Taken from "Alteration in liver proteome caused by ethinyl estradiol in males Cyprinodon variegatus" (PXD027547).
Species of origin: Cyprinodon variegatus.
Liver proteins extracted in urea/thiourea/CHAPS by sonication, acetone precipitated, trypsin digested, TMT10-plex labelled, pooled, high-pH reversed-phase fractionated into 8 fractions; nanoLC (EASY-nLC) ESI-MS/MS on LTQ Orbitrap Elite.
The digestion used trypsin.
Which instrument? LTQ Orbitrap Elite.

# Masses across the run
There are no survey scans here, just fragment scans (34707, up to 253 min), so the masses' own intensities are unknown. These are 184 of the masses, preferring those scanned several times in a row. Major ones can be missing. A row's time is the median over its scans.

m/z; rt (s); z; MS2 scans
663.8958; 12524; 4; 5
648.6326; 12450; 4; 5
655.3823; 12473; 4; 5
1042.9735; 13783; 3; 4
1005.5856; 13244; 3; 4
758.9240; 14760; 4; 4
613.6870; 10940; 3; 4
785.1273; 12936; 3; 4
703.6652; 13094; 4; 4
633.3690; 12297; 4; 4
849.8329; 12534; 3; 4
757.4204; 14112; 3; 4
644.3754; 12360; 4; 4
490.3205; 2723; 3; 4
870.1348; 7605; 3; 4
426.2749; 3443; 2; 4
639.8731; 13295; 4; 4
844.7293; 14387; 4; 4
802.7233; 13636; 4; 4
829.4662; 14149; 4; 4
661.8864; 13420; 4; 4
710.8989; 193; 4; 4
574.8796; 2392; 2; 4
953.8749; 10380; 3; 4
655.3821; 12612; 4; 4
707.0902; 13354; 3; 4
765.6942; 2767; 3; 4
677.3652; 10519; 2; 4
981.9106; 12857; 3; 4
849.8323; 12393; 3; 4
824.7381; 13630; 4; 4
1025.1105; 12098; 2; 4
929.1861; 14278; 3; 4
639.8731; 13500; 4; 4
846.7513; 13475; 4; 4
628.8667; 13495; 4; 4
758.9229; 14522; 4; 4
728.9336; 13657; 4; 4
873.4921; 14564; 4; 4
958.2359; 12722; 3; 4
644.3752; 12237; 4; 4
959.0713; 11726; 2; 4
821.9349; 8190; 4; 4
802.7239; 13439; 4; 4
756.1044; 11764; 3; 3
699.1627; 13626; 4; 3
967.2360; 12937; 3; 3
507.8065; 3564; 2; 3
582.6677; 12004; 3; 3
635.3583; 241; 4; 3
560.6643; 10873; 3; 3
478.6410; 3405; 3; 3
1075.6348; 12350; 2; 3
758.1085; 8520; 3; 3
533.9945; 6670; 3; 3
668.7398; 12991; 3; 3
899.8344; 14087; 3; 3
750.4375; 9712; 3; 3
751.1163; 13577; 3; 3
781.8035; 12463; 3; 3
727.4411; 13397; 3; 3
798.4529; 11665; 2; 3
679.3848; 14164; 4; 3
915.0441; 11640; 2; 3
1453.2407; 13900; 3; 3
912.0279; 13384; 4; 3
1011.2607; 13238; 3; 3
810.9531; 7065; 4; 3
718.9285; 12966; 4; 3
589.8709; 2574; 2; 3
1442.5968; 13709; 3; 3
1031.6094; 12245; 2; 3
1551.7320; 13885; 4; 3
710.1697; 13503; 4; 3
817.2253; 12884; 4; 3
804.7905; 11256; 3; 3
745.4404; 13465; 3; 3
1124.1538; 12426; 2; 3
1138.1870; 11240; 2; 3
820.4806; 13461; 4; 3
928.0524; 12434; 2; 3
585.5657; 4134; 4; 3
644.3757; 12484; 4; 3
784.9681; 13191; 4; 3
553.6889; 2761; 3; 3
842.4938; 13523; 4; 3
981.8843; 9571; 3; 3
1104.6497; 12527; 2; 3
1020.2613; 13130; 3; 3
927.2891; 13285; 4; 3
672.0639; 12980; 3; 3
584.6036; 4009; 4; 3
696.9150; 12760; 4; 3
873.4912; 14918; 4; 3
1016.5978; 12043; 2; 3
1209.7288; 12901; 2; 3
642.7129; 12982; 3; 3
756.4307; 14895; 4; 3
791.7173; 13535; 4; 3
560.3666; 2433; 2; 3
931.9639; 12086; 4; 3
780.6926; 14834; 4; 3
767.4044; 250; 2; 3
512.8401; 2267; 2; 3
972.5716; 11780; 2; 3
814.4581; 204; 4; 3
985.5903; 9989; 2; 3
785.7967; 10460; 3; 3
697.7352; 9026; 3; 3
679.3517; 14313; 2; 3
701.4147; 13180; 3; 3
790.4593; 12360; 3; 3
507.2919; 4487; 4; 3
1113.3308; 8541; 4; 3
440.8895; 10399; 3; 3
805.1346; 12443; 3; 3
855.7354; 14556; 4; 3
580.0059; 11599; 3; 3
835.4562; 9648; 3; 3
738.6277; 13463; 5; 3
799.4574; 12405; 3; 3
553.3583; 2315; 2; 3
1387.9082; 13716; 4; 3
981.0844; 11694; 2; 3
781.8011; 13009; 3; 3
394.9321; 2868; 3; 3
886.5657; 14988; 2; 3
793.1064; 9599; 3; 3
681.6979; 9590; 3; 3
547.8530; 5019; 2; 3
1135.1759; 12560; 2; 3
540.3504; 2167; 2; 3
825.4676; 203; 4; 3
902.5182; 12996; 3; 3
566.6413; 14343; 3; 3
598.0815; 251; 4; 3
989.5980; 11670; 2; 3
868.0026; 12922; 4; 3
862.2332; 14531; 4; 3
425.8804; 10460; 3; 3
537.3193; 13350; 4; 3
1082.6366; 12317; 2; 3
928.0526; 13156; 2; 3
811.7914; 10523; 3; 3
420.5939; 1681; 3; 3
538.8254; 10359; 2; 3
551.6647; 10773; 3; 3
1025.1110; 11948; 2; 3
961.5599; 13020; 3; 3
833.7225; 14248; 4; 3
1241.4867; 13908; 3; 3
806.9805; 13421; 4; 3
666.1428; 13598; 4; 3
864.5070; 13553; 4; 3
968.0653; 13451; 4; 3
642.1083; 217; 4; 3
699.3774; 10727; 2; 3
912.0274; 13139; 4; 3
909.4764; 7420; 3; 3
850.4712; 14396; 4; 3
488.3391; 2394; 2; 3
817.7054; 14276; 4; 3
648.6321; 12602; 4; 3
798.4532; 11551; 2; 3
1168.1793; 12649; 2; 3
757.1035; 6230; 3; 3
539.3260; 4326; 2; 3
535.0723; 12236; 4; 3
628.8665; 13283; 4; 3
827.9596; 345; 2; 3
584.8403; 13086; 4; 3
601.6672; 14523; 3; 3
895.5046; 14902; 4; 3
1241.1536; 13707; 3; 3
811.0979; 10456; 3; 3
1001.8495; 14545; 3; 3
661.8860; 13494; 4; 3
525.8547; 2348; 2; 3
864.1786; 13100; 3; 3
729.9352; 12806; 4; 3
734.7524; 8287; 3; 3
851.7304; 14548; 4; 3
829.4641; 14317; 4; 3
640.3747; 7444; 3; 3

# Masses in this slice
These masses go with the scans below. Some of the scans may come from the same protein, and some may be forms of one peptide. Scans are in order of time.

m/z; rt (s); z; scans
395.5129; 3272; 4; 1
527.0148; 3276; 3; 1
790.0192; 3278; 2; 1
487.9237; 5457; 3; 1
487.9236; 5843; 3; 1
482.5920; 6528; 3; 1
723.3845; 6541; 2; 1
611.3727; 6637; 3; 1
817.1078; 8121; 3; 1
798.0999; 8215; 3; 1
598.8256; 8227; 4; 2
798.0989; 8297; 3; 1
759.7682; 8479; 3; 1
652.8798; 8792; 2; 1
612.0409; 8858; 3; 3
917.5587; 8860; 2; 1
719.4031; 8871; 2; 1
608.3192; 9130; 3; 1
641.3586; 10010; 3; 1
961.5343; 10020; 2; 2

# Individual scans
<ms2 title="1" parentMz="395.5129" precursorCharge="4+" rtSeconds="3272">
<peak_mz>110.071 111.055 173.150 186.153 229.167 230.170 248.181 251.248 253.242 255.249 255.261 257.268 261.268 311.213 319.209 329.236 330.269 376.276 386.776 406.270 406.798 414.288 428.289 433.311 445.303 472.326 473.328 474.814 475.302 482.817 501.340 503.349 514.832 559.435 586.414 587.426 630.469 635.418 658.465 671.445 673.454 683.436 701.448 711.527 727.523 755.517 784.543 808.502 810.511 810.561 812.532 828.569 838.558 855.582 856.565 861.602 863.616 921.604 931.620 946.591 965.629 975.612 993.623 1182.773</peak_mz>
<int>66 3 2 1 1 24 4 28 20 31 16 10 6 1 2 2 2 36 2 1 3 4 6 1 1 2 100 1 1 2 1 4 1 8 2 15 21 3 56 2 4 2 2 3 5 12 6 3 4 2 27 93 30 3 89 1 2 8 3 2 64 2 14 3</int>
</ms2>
ID: [TMT6plex]-K[TMT6plex]APTHLPK[TMT6plex] (confidence 99%)
Matched peaks: imm. H (110.071); intact tag (230.170); y1 (376.276); y2 (473.328); a1 (559.435); y3 (586.414); b1 (587.426); a2 (630.469); b2 (658.465); a3 (727.523); b3 (755.517); a4 (828.569); b4-H2O (838.558); b4 (856.565); a5 (965.629); b5-H2O (975.612); b5 (993.623)

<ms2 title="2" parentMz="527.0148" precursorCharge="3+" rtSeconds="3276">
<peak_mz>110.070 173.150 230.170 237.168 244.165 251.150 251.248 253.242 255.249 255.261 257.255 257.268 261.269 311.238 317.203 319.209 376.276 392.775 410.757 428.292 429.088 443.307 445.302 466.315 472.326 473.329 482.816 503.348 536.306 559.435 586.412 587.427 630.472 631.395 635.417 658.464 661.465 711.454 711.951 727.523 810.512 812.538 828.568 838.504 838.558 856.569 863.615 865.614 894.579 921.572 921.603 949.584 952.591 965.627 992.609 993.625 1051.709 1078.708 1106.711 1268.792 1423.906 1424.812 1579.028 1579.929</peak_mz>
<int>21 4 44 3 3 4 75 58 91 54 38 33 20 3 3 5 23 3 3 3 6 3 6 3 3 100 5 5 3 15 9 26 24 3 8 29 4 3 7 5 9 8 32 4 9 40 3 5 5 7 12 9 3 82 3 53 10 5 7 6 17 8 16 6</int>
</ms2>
The same neutral mass as scan 1, at another charge and at about the same time. Shared peaks include scan 1's b1, b2, b4, b5, y1, y2 and y3.
ID: [TMT6plex]-K[TMT6plex]APTHLPK[TMT6plex] (confidence 99%)
Matched peaks: imm. H (110.070); intact tag (230.170); y2++ (237.168); y1 (376.276); y2 (473.329); a1 (559.435); y3 (586.412); b1 (587.427); a2 (630.472); b2 (658.464); a3 (727.523); a4 (828.568); b4-H2O (838.558); b4 (856.569); y6 (921.572); a5 (965.627); y7 (992.609); b5 (993.625); a6 (1078.708); b6 (1106.711); prec (1579.028)

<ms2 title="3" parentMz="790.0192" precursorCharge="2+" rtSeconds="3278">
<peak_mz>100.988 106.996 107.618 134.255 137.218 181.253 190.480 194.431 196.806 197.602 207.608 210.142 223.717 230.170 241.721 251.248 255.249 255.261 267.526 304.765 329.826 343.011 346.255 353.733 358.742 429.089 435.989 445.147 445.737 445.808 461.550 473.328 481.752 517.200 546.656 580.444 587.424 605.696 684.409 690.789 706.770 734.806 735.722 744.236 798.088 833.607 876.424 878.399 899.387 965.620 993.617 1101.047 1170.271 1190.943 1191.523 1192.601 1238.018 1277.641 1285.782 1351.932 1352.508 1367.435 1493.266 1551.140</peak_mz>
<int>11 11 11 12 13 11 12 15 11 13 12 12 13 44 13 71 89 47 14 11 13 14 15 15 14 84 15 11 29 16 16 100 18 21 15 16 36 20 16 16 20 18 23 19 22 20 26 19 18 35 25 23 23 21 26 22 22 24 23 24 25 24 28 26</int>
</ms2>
The same neutral mass as scan 2, at another charge and at about the same time. Recurring here: that scan's b1, b5 and y2.
ID: [TMT6plex]-K[TMT6plex]APTHLPK[TMT6plex] (confidence 90%)
Matched peaks: intact tag (230.170); y2 (473.328); b1 (587.424); b5 (993.617)

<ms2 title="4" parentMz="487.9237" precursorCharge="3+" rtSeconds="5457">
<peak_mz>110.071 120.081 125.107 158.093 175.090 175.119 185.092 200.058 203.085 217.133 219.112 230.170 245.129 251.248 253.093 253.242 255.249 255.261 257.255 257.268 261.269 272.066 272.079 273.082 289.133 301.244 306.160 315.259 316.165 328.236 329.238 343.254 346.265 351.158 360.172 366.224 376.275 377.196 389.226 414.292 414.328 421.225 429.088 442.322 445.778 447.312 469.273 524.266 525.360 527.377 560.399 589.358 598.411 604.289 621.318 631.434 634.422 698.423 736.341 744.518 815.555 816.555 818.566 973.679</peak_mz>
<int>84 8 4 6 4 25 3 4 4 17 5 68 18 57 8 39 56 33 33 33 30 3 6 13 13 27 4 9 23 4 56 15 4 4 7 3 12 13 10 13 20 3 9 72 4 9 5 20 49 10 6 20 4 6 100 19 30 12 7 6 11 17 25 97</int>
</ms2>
ID: [TMT6plex]-VIM[Oxidation]HDPFAMR (confidence 99%)
Matched peaks: imm. H (110.071); imm. F (120.081); y1-NH3 (158.093); y1 (175.119); intact tag (230.170); y2-NH3 (289.133); a1 (301.244); y2 (306.160); PFA internal (316.165); b1 (329.238); y3-NH3 (360.172); y3 (377.196); a2 (414.328); b5++ (421.225); b2 (442.322); y4 (524.266); b3-CH4SO (525.360); b3 (589.358); y5-NH3 (604.289); y5 (621.318); y6 (736.341)

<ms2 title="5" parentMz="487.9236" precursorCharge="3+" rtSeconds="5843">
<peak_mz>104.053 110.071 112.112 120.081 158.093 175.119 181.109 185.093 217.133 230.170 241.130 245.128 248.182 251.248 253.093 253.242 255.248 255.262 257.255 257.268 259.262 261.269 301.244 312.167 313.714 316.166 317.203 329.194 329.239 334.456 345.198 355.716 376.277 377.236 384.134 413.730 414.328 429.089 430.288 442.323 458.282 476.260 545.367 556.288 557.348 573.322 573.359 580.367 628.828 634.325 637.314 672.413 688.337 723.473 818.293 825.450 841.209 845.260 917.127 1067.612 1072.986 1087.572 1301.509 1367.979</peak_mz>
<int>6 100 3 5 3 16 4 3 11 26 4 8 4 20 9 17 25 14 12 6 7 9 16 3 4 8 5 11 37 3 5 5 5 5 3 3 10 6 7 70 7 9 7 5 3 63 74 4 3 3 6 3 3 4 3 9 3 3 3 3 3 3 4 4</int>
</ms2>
The same precursor as scan 4, but 6 min later. A modification may sit on another residue here, which would move the fragments between the two sites. The peaks in common include that scan's b1, b2 and y1.
ID: [TMT6plex]-VIMHDPFAM[Oxidation]R (confidence 90%); or [TMT6plex]-VIMHDP[Oxidation]FAMR (confidence 10%)
These differ only in where the modification sits.
Matched peaks (first sequence): imm. M (104.053); imm. H (110.071); imm. F (120.081); y1-NH3 (158.093); y1 (175.119); PF-CO internal (217.133); intact tag (230.170); PF internal (245.128); HD internal (253.093); a1 (301.244); PFA internal (316.166); y3-CH4SO (329.194); b1 (329.239); b4++ (355.716); MHD internal (384.134); a2 (414.328); b2 (442.323); y4-CH4SO (476.260); a3 (545.367); b3 (573.359); y5 (637.314); b5 (825.450)

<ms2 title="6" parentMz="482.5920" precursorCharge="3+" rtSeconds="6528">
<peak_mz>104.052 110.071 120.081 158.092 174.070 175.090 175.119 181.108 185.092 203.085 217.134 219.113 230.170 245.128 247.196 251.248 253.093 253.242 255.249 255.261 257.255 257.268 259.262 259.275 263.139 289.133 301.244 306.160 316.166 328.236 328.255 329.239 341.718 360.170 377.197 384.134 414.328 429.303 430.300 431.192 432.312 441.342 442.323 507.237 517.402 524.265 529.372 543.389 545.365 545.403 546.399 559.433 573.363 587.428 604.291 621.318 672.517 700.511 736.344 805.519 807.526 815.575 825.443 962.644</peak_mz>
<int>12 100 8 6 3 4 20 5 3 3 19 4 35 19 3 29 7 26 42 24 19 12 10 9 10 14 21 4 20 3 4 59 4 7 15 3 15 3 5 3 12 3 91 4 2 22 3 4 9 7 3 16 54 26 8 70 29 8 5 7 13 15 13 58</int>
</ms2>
Against scan 5, this peptide measures about 15.99 Da lighter. The peaks in common include scan 5's b1, b2, b3, b5 and y1. Shifted by that mass: that scan's y5 to 621.318.
ID: [TMT6plex]-VIMHDPFAMR (confidence 99%)
Matched peaks: imm. M (104.052); imm. H (110.071); imm. F (120.081); y1-NH3 (158.092); AM-CO internal (175.090); y1 (175.119); AM internal (203.085); PF-CO internal (217.134); FA internal (219.113); intact tag (230.170); PF internal (245.128); HD internal (253.093); y2-NH3 (289.133); a1 (301.244); y2 (306.160); PFA internal (316.166); b1 (329.239); y3-NH3 (360.170); y3 (377.197); MHD internal (384.134); a2 (414.328); DPFA internal (431.192); b2 (442.323); y4-NH3 (507.237); y4 (524.265); a3 (545.365); b3 (573.363); y5-NH3 (604.291); y5 (621.318); y6 (736.344); b5 (825.443)

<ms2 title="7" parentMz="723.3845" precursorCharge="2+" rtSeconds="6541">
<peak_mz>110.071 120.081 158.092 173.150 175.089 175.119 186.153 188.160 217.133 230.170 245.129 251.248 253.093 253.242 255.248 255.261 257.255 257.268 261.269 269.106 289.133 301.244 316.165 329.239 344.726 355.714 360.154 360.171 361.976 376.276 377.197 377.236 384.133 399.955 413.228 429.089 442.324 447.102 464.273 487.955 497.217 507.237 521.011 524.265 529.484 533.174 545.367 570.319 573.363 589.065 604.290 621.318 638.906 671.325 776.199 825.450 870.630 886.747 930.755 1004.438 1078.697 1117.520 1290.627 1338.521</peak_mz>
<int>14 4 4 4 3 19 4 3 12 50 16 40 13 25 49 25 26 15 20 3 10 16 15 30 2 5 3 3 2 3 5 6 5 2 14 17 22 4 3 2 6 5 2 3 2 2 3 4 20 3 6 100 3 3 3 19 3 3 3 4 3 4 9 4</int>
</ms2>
Same neutral mass as scan 6, in a different charge state and at about the same time. Shared peaks include scan 6's b1, b2, b3, b5, y1, y3, y4 and y5.
ID: [TMT6plex]-VIMHDPFAMR (confidence 99%)
Matched peaks: imm. H (110.071); imm. F (120.081); y1-NH3 (158.092); y1 (175.119); PF-CO internal (217.133); intact tag (230.170); PF internal (245.129); HD internal (253.093); MH internal (269.106); y2-NH3 (289.133); a1 (301.244); PFA internal (316.165); b1 (329.239); DPF internal (360.154); y3-NH3 (360.171); y3 (377.197); MHD internal (384.133); b5++ (413.228); b2 (442.324); IMHD internal (497.217); y4-NH3 (507.237); y4 (524.265); a3 (545.367); b3 (573.363); y5-NH3 (604.290); y5 (621.318); b5 (825.450); y8 (1004.438); y9 (1117.520)

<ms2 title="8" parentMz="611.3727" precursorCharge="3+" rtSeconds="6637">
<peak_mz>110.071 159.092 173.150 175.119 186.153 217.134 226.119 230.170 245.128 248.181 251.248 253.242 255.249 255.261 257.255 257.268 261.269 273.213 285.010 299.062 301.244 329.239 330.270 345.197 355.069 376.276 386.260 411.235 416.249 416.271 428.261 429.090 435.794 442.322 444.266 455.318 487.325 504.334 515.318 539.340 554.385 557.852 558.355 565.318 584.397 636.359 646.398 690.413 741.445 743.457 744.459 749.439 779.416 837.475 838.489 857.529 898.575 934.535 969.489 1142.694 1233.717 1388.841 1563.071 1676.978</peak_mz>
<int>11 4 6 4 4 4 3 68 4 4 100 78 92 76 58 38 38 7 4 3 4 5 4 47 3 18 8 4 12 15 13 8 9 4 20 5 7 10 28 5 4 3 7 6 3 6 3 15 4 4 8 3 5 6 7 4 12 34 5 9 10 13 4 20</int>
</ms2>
ID: [TMT6plex]-DVPK[TMT6plex]PFWQK[TMT6plex] (confidence 99%)
Matched peaks: imm. W (159.092); intact tag (230.170); b1 (345.197); y1 (376.276); a2 (416.271); b2 (444.266); y2 (504.334); VPK[TMT6plex] internal (554.385); y6++ (646.398); y3 (690.413); y8++ (744.459); y4 (837.475); b4 (898.575); y5 (934.535); b6 (1142.694); y7 (1388.841)

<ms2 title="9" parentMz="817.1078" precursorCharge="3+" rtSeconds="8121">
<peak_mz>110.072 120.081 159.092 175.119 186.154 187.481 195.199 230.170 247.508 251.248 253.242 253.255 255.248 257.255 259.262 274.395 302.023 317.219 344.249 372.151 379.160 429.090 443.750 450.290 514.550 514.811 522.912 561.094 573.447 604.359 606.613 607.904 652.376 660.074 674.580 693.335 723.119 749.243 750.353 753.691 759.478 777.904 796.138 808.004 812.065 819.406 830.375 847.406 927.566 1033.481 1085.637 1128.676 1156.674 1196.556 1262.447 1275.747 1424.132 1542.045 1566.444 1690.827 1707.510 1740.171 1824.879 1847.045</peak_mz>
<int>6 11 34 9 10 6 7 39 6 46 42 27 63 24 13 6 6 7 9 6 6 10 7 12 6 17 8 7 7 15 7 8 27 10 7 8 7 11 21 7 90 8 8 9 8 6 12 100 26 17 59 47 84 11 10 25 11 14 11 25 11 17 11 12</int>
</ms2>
ID: [TMT6plex]-K[TMT6plex]D[Carbamidomethyl]PATGAFLWPGFGENAR (confidence 90%)
Matched peaks: imm. F (120.081); imm. W (159.092); y1 (175.119); intact tag (230.170); GENA internal (372.151); b5++ (514.811); b8++ (652.376); y6 (693.335); y7 (750.353); b2 (759.478); y8-NH3 (830.375); y8 (847.406); b4 (927.566); y9 (1033.481); b6 (1085.637); a7 (1128.676); b7 (1156.674); y16 (1690.827)

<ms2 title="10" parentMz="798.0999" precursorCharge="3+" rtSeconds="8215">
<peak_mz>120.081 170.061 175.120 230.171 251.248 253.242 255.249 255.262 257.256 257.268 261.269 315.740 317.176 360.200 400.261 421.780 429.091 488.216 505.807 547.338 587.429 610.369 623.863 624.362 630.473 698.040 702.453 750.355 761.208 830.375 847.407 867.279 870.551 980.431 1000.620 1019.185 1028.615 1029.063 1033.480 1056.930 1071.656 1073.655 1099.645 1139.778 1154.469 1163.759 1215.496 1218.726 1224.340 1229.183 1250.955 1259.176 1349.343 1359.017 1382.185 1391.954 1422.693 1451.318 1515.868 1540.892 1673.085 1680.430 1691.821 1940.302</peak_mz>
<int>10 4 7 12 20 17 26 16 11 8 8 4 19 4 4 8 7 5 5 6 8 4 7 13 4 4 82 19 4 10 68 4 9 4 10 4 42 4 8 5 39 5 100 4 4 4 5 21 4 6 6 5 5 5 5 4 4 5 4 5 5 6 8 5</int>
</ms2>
Relative to scan 9, this peptide measures about 57.02 Da lighter. The peaks in common include scan 9's y1, y7, y8 and y9. Shifted by that mass, divided by the ion's charge: scan 9's b2 to 702.453, b4 to 870.551, b6 to 1028.615, b7 to 1099.645, b8++ to 623.863.
ID: [TMT6plex]-K[TMT6plex]DPATGAFLWPGFGENAR (confidence 99%)
Matched peaks: imm. F (120.081); y1 (175.120); intact tag (230.171); y3 (360.200); b3++ (400.261); PGFGE internal (488.216); b6-H2O++ (505.807); b1 (587.429); b8++ (623.863); b2 (702.453); y7 (750.355); y8-NH3 (830.375); y8 (847.407); b4 (870.551); a6 (1000.620); b6 (1028.615); y9 (1033.480); a7 (1071.656); b7 (1099.645)

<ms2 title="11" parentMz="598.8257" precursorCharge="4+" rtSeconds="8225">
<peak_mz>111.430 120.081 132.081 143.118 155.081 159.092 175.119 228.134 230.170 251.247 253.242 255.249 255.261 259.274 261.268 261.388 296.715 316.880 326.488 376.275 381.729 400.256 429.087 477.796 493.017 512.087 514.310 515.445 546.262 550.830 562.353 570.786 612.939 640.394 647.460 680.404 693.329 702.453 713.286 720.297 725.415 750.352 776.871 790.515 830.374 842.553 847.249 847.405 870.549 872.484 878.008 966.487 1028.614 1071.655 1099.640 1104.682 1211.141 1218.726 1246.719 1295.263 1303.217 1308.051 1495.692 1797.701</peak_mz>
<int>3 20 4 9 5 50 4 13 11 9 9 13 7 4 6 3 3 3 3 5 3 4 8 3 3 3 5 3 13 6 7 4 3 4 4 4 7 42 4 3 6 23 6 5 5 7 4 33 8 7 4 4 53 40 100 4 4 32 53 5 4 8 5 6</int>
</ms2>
Same neutral mass as scan 10, in a different charge state and at about the same time. Recurring here: that scan's b2, b3++, b4, b6, b7, y1, y7 and y8.
ID: [TMT6plex]-K[TMT6plex]DPATGAFLWPGFGENAR (confidence 99%)
Matched peaks: imm. F (120.081); PG internal (155.081); imm. W (159.092); y1 (175.119); intact tag (230.170); b3++ (400.256); y5 (546.262); b9++ (680.404); y6 (693.329); b2 (702.453); y7 (750.352); y8-NH3 (830.374); a4 (842.553); y8 (847.405); b4 (870.549); b6 (1028.614); a7 (1071.655); b7 (1099.640); a8 (1218.726); b8 (1246.719)

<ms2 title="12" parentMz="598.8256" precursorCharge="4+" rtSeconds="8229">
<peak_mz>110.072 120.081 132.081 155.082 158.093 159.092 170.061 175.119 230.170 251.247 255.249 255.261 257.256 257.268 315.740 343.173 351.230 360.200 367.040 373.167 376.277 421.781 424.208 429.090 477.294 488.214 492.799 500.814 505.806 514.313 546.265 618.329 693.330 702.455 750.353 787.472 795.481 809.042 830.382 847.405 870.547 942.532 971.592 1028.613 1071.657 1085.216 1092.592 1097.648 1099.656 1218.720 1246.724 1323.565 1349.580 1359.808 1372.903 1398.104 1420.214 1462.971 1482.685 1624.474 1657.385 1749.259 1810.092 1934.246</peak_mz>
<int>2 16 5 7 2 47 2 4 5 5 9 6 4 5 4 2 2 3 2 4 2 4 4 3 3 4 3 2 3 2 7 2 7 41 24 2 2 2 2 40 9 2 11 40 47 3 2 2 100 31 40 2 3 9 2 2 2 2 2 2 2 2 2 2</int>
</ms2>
Same precursor as scan 11 and at about the same time. The peaks in common include scan 11's b6, b7, b8, y1, y5, y6, y7 and y8.
ID: [TMT6plex]-K[TMT6plex]DPATGAFLWPGFGENAR (confidence 99%)
Matched peaks: imm. F (120.081); PG internal (155.082); y1-NH3 (158.093); imm. W (159.092); y1 (175.119); intact tag (230.170); y3-NH3 (343.173); y3 (360.200); y8++ (424.208); b5-H2O++ (477.294); PGFGE internal (488.214); b6-H2O++ (505.806); y5 (546.265); y6 (693.330); b2 (702.455); y7 (750.353); y8-NH3 (830.382); y8 (847.405); b4 (870.547); b5 (971.592); b6 (1028.613); a7 (1071.657); b7 (1099.656); a8 (1218.720); b8 (1246.724); b9 (1359.808)

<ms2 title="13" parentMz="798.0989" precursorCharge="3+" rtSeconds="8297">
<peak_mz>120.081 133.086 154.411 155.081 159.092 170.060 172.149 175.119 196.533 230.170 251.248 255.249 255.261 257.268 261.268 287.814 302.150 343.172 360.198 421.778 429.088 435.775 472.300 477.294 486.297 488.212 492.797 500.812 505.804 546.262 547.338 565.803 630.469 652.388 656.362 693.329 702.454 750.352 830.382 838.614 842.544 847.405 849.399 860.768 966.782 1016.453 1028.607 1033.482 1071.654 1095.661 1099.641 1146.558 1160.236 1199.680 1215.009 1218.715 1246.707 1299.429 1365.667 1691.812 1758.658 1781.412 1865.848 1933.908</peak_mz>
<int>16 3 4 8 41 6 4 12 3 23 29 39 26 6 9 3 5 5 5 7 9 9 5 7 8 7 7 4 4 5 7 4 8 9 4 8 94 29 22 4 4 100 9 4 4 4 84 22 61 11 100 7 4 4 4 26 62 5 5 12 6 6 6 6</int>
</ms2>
Same neutral mass as scan 11, in a different charge state. Shared peaks include that scan's b6, b7, b8, y1, y5, y6, y7 and y8.
ID: [TMT6plex]-K[TMT6plex]DPATGAFLWPGFGENAR (confidence 99%)
Matched peaks: imm. F (120.081); PG internal (155.081); imm. W (159.092); y1 (175.119); intact tag (230.170); PGF internal (302.150); y3-NH3 (343.172); y3 (360.198); b4++ (435.775); b5-H2O++ (477.294); b5++ (486.297); PGFGE internal (488.212); b6-H2O++ (505.804); y5 (546.262); y6 (693.329); b2 (702.454); y7 (750.352); y8-NH3 (830.382); y8 (847.405); y9-NH3 (1016.453); b6 (1028.607); y9 (1033.482); a7 (1071.654); b7 (1099.641); y10 (1146.558); a8 (1218.715); b8 (1246.707)

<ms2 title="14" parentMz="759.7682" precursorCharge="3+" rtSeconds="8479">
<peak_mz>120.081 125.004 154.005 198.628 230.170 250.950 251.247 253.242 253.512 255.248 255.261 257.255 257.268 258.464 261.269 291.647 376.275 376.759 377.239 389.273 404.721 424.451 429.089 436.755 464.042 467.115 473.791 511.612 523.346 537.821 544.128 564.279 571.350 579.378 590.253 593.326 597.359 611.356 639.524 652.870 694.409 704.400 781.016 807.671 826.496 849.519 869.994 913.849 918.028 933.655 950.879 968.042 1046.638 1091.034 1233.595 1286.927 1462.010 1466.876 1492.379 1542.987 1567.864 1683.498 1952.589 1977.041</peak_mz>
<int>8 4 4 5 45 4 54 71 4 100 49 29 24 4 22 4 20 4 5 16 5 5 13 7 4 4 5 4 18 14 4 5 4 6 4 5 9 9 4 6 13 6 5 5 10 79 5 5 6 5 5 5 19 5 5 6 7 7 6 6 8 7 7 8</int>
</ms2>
ID: [TMT6plex]-FK[TMT6plex]DPQFTEGFVFK[TMT6plex] (confidence 99%)
Matched peaks: imm. F (120.081); intact tag (230.170); y1 (376.275); b1 (377.239); b4++ (473.791); y2 (523.346); b5++ (537.821); y8-H2O++ (593.326); b6++ (611.356); b7-H2O++ (652.870); y5 (826.496); b3 (849.519)

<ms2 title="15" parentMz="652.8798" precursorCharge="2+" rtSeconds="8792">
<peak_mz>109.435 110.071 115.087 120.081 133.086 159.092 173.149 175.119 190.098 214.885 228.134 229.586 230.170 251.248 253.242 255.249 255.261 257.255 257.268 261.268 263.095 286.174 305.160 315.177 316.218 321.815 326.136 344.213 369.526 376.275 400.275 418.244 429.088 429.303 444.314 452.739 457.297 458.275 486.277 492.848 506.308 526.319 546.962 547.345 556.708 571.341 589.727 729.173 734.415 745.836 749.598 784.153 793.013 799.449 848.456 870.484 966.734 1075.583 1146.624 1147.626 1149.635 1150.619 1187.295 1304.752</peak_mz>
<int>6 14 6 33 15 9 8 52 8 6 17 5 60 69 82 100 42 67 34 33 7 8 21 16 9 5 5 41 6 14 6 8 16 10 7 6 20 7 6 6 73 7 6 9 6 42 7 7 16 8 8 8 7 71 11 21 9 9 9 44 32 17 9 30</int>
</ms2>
ID: [TMT6plex]-NINIDALFR (confidence 99%)
Matched peaks: imm. F (120.081); y1 (175.119); intact tag (230.170); y2-NH3 (305.160); a1 (316.218); b1 (344.213); y3-NH3 (418.244); a2 (429.303); b2 (457.297); y4 (506.308); b3 (571.341); y6 (734.415); b5 (799.449); y7 (848.456); b6 (870.484); prec (1304.752)

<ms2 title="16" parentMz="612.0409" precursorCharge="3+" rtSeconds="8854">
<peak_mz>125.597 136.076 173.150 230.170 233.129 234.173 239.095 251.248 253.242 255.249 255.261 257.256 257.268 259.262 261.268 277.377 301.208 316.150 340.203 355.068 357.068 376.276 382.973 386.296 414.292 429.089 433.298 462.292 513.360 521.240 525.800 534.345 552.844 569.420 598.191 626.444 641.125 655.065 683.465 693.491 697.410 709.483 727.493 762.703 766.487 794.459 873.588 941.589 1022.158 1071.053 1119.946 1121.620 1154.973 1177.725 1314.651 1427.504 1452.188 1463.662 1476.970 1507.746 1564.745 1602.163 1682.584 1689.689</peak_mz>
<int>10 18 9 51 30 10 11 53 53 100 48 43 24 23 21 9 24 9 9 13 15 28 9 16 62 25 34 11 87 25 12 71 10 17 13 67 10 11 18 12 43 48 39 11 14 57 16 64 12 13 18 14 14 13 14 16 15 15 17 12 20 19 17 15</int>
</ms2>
ID: [TMT6plex]-ALVLTVDVPYTGK[TMT6plex] (confidence 99%)
Matched peaks: imm. Y (136.076); intact tag (230.170); b1 (301.208); TVD internal (316.150); y4-H2O++ (340.203); y1 (376.276); a2 (386.296); b2 (414.292); y2 (433.298); b3 (513.360); y3 (534.345); b4 (626.444); y4 (697.410); b5-H2O (709.483); b5 (727.493); y5 (794.459); b7 (941.589)

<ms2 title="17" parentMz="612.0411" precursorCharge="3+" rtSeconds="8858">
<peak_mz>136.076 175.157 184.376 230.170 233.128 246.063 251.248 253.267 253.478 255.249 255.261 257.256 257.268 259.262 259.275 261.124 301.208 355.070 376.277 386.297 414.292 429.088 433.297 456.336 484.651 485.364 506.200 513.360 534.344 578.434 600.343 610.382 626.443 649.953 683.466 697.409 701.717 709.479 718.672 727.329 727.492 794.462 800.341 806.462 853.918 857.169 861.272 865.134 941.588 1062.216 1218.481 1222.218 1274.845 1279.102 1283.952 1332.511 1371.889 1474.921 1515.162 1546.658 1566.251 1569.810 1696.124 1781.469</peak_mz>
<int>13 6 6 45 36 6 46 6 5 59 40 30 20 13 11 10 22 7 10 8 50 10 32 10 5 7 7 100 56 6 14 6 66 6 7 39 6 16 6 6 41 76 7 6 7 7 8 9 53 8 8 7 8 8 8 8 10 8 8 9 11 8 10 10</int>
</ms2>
Same precursor as scan 16 and at about the same time. Recurring here: that scan's b4, b5, b7, y1, y2, y3, y4 and y5.
ID: [TMT6plex]-ALVLTVDVPYTGK[TMT6plex] (confidence 99%)
Matched peaks: imm. Y (136.076); intact tag (230.170); PY-CO internal (233.128); PY internal (261.124); b1 (301.208); y1 (376.277); a2 (386.297); b2 (414.292); y2 (433.297); a3 (485.364); b3 (513.360); y3 (534.344); b4 (626.443); y4 (697.409); b5-H2O (709.479); b5 (727.492); y5 (794.462); b7 (941.588)

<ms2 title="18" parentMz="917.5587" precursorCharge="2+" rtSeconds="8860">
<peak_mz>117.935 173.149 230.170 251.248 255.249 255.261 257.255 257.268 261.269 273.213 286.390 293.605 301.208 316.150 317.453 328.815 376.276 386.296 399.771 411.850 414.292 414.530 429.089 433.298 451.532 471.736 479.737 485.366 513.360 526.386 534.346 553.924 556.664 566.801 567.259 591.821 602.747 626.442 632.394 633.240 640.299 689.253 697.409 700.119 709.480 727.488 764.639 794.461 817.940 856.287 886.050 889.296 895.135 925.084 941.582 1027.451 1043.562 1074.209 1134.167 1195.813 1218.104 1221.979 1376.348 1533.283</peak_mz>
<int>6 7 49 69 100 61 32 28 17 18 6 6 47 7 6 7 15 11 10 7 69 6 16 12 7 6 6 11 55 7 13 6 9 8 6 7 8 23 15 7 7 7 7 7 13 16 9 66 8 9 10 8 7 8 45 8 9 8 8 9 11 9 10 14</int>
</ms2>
The same neutral mass as scan 17, at another charge and at about the same time. Recurring here: that scan's b4, b5, b7, y1, y2, y3, y4 and y5.
ID: [TMT6plex]-ALVLTVDVPYTGK[TMT6plex] (confidence 99%)
Matched peaks: intact tag (230.170); a1 (273.213); b1 (301.208); TVD internal (316.150); y1 (376.276); a2 (386.296); b2 (414.292); y2 (433.298); a3 (485.366); b3 (513.360); y3 (534.346); b4 (626.442); y4 (697.409); b5-H2O (709.480); b5 (727.488); y5 (794.461); b7 (941.582)

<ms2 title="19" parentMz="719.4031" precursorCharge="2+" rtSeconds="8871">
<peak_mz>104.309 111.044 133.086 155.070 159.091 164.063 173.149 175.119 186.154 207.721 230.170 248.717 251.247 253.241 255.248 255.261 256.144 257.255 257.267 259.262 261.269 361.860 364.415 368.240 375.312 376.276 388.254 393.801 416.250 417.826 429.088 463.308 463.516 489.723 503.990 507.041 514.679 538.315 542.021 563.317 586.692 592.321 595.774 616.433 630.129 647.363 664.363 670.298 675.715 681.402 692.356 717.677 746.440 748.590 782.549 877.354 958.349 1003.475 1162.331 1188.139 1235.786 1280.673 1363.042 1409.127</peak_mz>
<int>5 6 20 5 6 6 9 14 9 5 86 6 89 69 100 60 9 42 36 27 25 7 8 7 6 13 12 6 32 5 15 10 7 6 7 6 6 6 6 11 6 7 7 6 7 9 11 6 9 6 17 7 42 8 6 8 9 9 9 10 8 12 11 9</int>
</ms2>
ID: [TMT6plex]-WFEPWSK[TMT6plex] (confidence 70%); or another sequence or form (confidence 30%)
Matched peaks: imm. W (159.091); intact tag (230.170); y1 (376.276); a1 (388.254); b1 (416.250); y2 (463.308); b2 (563.317); a3 (664.363); b3 (692.356); y4 (746.440)

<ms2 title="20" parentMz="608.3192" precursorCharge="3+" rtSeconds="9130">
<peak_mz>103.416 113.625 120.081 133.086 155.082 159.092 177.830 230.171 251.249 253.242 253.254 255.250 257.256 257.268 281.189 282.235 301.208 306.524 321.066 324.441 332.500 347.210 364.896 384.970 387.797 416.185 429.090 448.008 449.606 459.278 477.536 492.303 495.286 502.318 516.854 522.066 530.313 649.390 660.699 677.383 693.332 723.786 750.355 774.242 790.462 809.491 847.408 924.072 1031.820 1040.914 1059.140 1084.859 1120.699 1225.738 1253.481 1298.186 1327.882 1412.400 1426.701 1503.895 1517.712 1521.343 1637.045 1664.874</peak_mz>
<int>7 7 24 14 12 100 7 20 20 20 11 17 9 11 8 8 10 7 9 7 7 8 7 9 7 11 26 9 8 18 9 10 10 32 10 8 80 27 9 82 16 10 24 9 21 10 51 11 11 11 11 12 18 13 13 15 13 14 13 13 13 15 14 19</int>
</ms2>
Relative to scan 12, the neutral mass is about 569.34 Da lighter. Shared peaks include scan 12's y6, y7 and y8. Moved by the same mass: scan 12's b4 to 301.208 (b1 here), b6 to 459.278 (b3 here), b7 to 530.313 (b4 here), b8 to 677.383 (b5 here), b9 to 790.462 (b6 here).
ID: [TMT6plex]-ATGAFLWPGFGENAR (confidence 99%)
Matched peaks: imm. F (120.081); imm. W (159.092); intact tag (230.171); b1 (301.208); b3 (459.278); a4 (502.318); b4 (530.313); a5 (649.390); b5 (677.383); y6 (693.332); y7 (750.355); b6 (790.462); y8 (847.408)

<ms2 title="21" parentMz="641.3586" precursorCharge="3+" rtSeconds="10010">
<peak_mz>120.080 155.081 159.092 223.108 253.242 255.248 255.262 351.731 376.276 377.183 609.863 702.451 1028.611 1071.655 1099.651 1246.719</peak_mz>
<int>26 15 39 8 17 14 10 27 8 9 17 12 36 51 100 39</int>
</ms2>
Against scan 12, this peptide measures about 470.22 Da lighter. Shared peaks include that scan's b2, b6, b7 and b8. Moved by the same mass: scan 12's y6 to 223.108 (y2 here), y8 to 377.183 (y4 here).
ID: [TMT6plex]-K[TMT6plex]DPATGAFLWPGFG (confidence 85%); or another sequence or form (confidence 15%)
Matched peaks: imm. F (120.080); PG internal (155.081); imm. W (159.092); y2 (223.108); b2++ (351.731); y4 (377.183); b2 (702.451); b6 (1028.611); a7 (1071.655); b7 (1099.651); b8 (1246.719)

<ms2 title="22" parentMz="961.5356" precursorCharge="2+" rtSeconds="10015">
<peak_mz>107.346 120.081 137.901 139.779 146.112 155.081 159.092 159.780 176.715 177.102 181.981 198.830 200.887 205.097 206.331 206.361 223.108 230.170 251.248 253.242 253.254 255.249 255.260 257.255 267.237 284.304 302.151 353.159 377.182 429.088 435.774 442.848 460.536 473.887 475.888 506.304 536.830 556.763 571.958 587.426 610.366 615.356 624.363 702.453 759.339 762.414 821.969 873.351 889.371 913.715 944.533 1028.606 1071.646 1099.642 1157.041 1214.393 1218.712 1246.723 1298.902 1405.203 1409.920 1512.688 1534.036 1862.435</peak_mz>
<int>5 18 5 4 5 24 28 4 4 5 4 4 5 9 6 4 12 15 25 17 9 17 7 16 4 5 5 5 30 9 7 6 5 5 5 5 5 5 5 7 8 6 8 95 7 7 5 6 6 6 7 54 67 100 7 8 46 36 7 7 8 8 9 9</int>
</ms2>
Same neutral mass as scan 21, at another charge and at about the same time. Recurring here: that scan's b2, b6, b7, b8, y2 and y4.
ID: [TMT6plex]-K[TMT6plex]DPATGAFLWPGFG (confidence 99%)
Matched peaks: imm. F (120.081); PG internal (155.081); imm. W (159.092); y2-H2O (205.097); y2 (223.108); intact tag (230.170); PGF internal (302.151); y4 (377.182); b1 (587.426); b8-NH3++ (615.356); b2 (702.453); b11++ (821.969); b6 (1028.606); a7 (1071.646); b7 (1099.642); b8 (1246.723)

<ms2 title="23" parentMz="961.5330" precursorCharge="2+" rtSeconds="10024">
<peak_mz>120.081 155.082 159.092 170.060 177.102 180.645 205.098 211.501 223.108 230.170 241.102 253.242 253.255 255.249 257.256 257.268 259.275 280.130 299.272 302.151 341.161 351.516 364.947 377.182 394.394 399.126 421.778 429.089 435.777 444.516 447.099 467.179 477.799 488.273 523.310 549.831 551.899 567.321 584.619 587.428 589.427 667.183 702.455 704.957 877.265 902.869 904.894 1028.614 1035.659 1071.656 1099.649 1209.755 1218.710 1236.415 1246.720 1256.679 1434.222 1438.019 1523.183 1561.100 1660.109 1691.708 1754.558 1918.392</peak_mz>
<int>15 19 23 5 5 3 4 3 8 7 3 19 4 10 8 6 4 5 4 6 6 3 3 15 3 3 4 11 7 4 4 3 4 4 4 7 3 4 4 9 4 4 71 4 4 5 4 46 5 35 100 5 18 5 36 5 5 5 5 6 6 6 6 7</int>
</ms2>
The same neutral mass as scan 21, in a different charge state and at about the same time. Shared peaks include scan 21's b2, b6, b7, b8, y2 and y4.
ID: [TMT6plex]-K[TMT6plex]DPATGAFLWPGFG (confidence 99%)
Matched peaks: imm. F (120.081); PG internal (155.082); imm. W (159.092); y2-H2O (205.098); y2 (223.108); intact tag (230.170); y3 (280.130); PGF internal (302.151); WPG internal (341.161); y4 (377.182); b1 (587.428); b2 (702.455); b6 (1028.614); a7 (1071.656); b7 (1099.649); b8 (1246.720)

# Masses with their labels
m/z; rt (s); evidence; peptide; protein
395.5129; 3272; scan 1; [TMT6plex]-K[TMT6plex]APTHLPK[TMT6plex]; phosphoenolpyruvate carboxykinase (GTP) (A0A3Q2FEZ2)
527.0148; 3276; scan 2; [TMT6plex]-K[TMT6plex]APTHLPK[TMT6plex]; phosphoenolpyruvate carboxykinase (GTP) (A0A3Q2FEZ2)
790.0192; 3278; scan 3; [TMT6plex]-K[TMT6plex]APTHLPK[TMT6plex]; phosphoenolpyruvate carboxykinase (GTP) (A0A3Q2FEZ2)
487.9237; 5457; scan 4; [TMT6plex]-VIM[Oxidation]HDPFAMR; phosphoenolpyruvate carboxykinase (GTP) (A0A3Q2FEZ2)
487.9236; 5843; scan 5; [TMT6plex]-VIMHDPFAM[Oxidation]R (site uncertain); phosphoenolpyruvate carboxykinase (GTP) (A0A3Q2FEZ2)
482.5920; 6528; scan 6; [TMT6plex]-VIMHDPFAMR; phosphoenolpyruvate carboxykinase (GTP) (A0A3Q2FEZ2)
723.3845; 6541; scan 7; [TMT6plex]-VIMHDPFAMR; phosphoenolpyruvate carboxykinase (GTP) (A0A3Q2FEZ2)
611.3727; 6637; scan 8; [TMT6plex]-DVPK[TMT6plex]PFWQK[TMT6plex]; phosphoenolpyruvate carboxykinase (GTP) (A0A3Q2FEZ2)
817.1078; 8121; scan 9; [TMT6plex]-K[TMT6plex]D[Carbamidomethyl]PATGAFLWPGFGENAR; phosphoenolpyruvate carboxykinase (GTP) (A0A3Q2FEZ2)
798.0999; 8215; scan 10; [TMT6plex]-K[TMT6plex]DPATGAFLWPGFGENAR; phosphoenolpyruvate carboxykinase (GTP) (A0A3Q2FEZ2)
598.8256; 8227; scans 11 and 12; [TMT6plex]-K[TMT6plex]DPATGAFLWPGFGENAR; phosphoenolpyruvate carboxykinase (GTP) (A0A3Q2FEZ2)
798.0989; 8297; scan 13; [TMT6plex]-K[TMT6plex]DPATGAFLWPGFGENAR; phosphoenolpyruvate carboxykinase (GTP) (A0A3Q2FEZ2)
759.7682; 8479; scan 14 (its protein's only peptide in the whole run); [TMT6plex]-FK[TMT6plex]DPQFTEGFVFK[TMT6plex]; 5'-3' exoribonuclease (A0A3Q2DAQ1) (rests on one peptide)
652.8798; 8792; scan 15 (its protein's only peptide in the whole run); [TMT6plex]-NINIDALFR; Testis enhanced gene transcript (BAX inhibitor 1) (A0A3Q2E323) (rests on one peptide)
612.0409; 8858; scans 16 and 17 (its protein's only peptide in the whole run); [TMT6plex]-ALVLTVDVPYTGK[TMT6plex]; (S)-2-hydroxy-acid oxidase (A0A3Q2FQI3) (rests on one peptide)
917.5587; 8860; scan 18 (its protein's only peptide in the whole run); [TMT6plex]-ALVLTVDVPYTGK[TMT6plex]; (S)-2-hydroxy-acid oxidase (A0A3Q2FQI3) (rests on one peptide)
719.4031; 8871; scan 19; [TMT6plex]-WFEPWSK[TMT6plex] (uncertain); Acyl-CoA synthetase short-chain family member 3, mitochondrial (A0A3Q2E9T4), if the peptide is right
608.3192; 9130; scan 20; [TMT6plex]-ATGAFLWPGFGENAR; phosphoenolpyruvate carboxykinase (GTP) (A0A3Q2FEZ2)
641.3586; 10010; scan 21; [TMT6plex]-K[TMT6plex]DPATGAFLWPGFG; phosphoenolpyruvate carboxykinase (GTP) (A0A3Q2FEZ2)
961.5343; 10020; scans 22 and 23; [TMT6plex]-K[TMT6plex]DPATGAFLWPGFG; phosphoenolpyruvate carboxykinase (GTP) (A0A3Q2FEZ2)

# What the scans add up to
- Scans 1, 2, 3, 4, 5, 6, 7, 8, 9, 10, 11, 12, 13, 20, 21, 22 and 23: 6 peptides of phosphoenolpyruvate carboxykinase (GTP) (A0A3Q2FEZ2). These scans cover residues 482-491, 512-519, 528-545 and 593-601 of its 635 residues.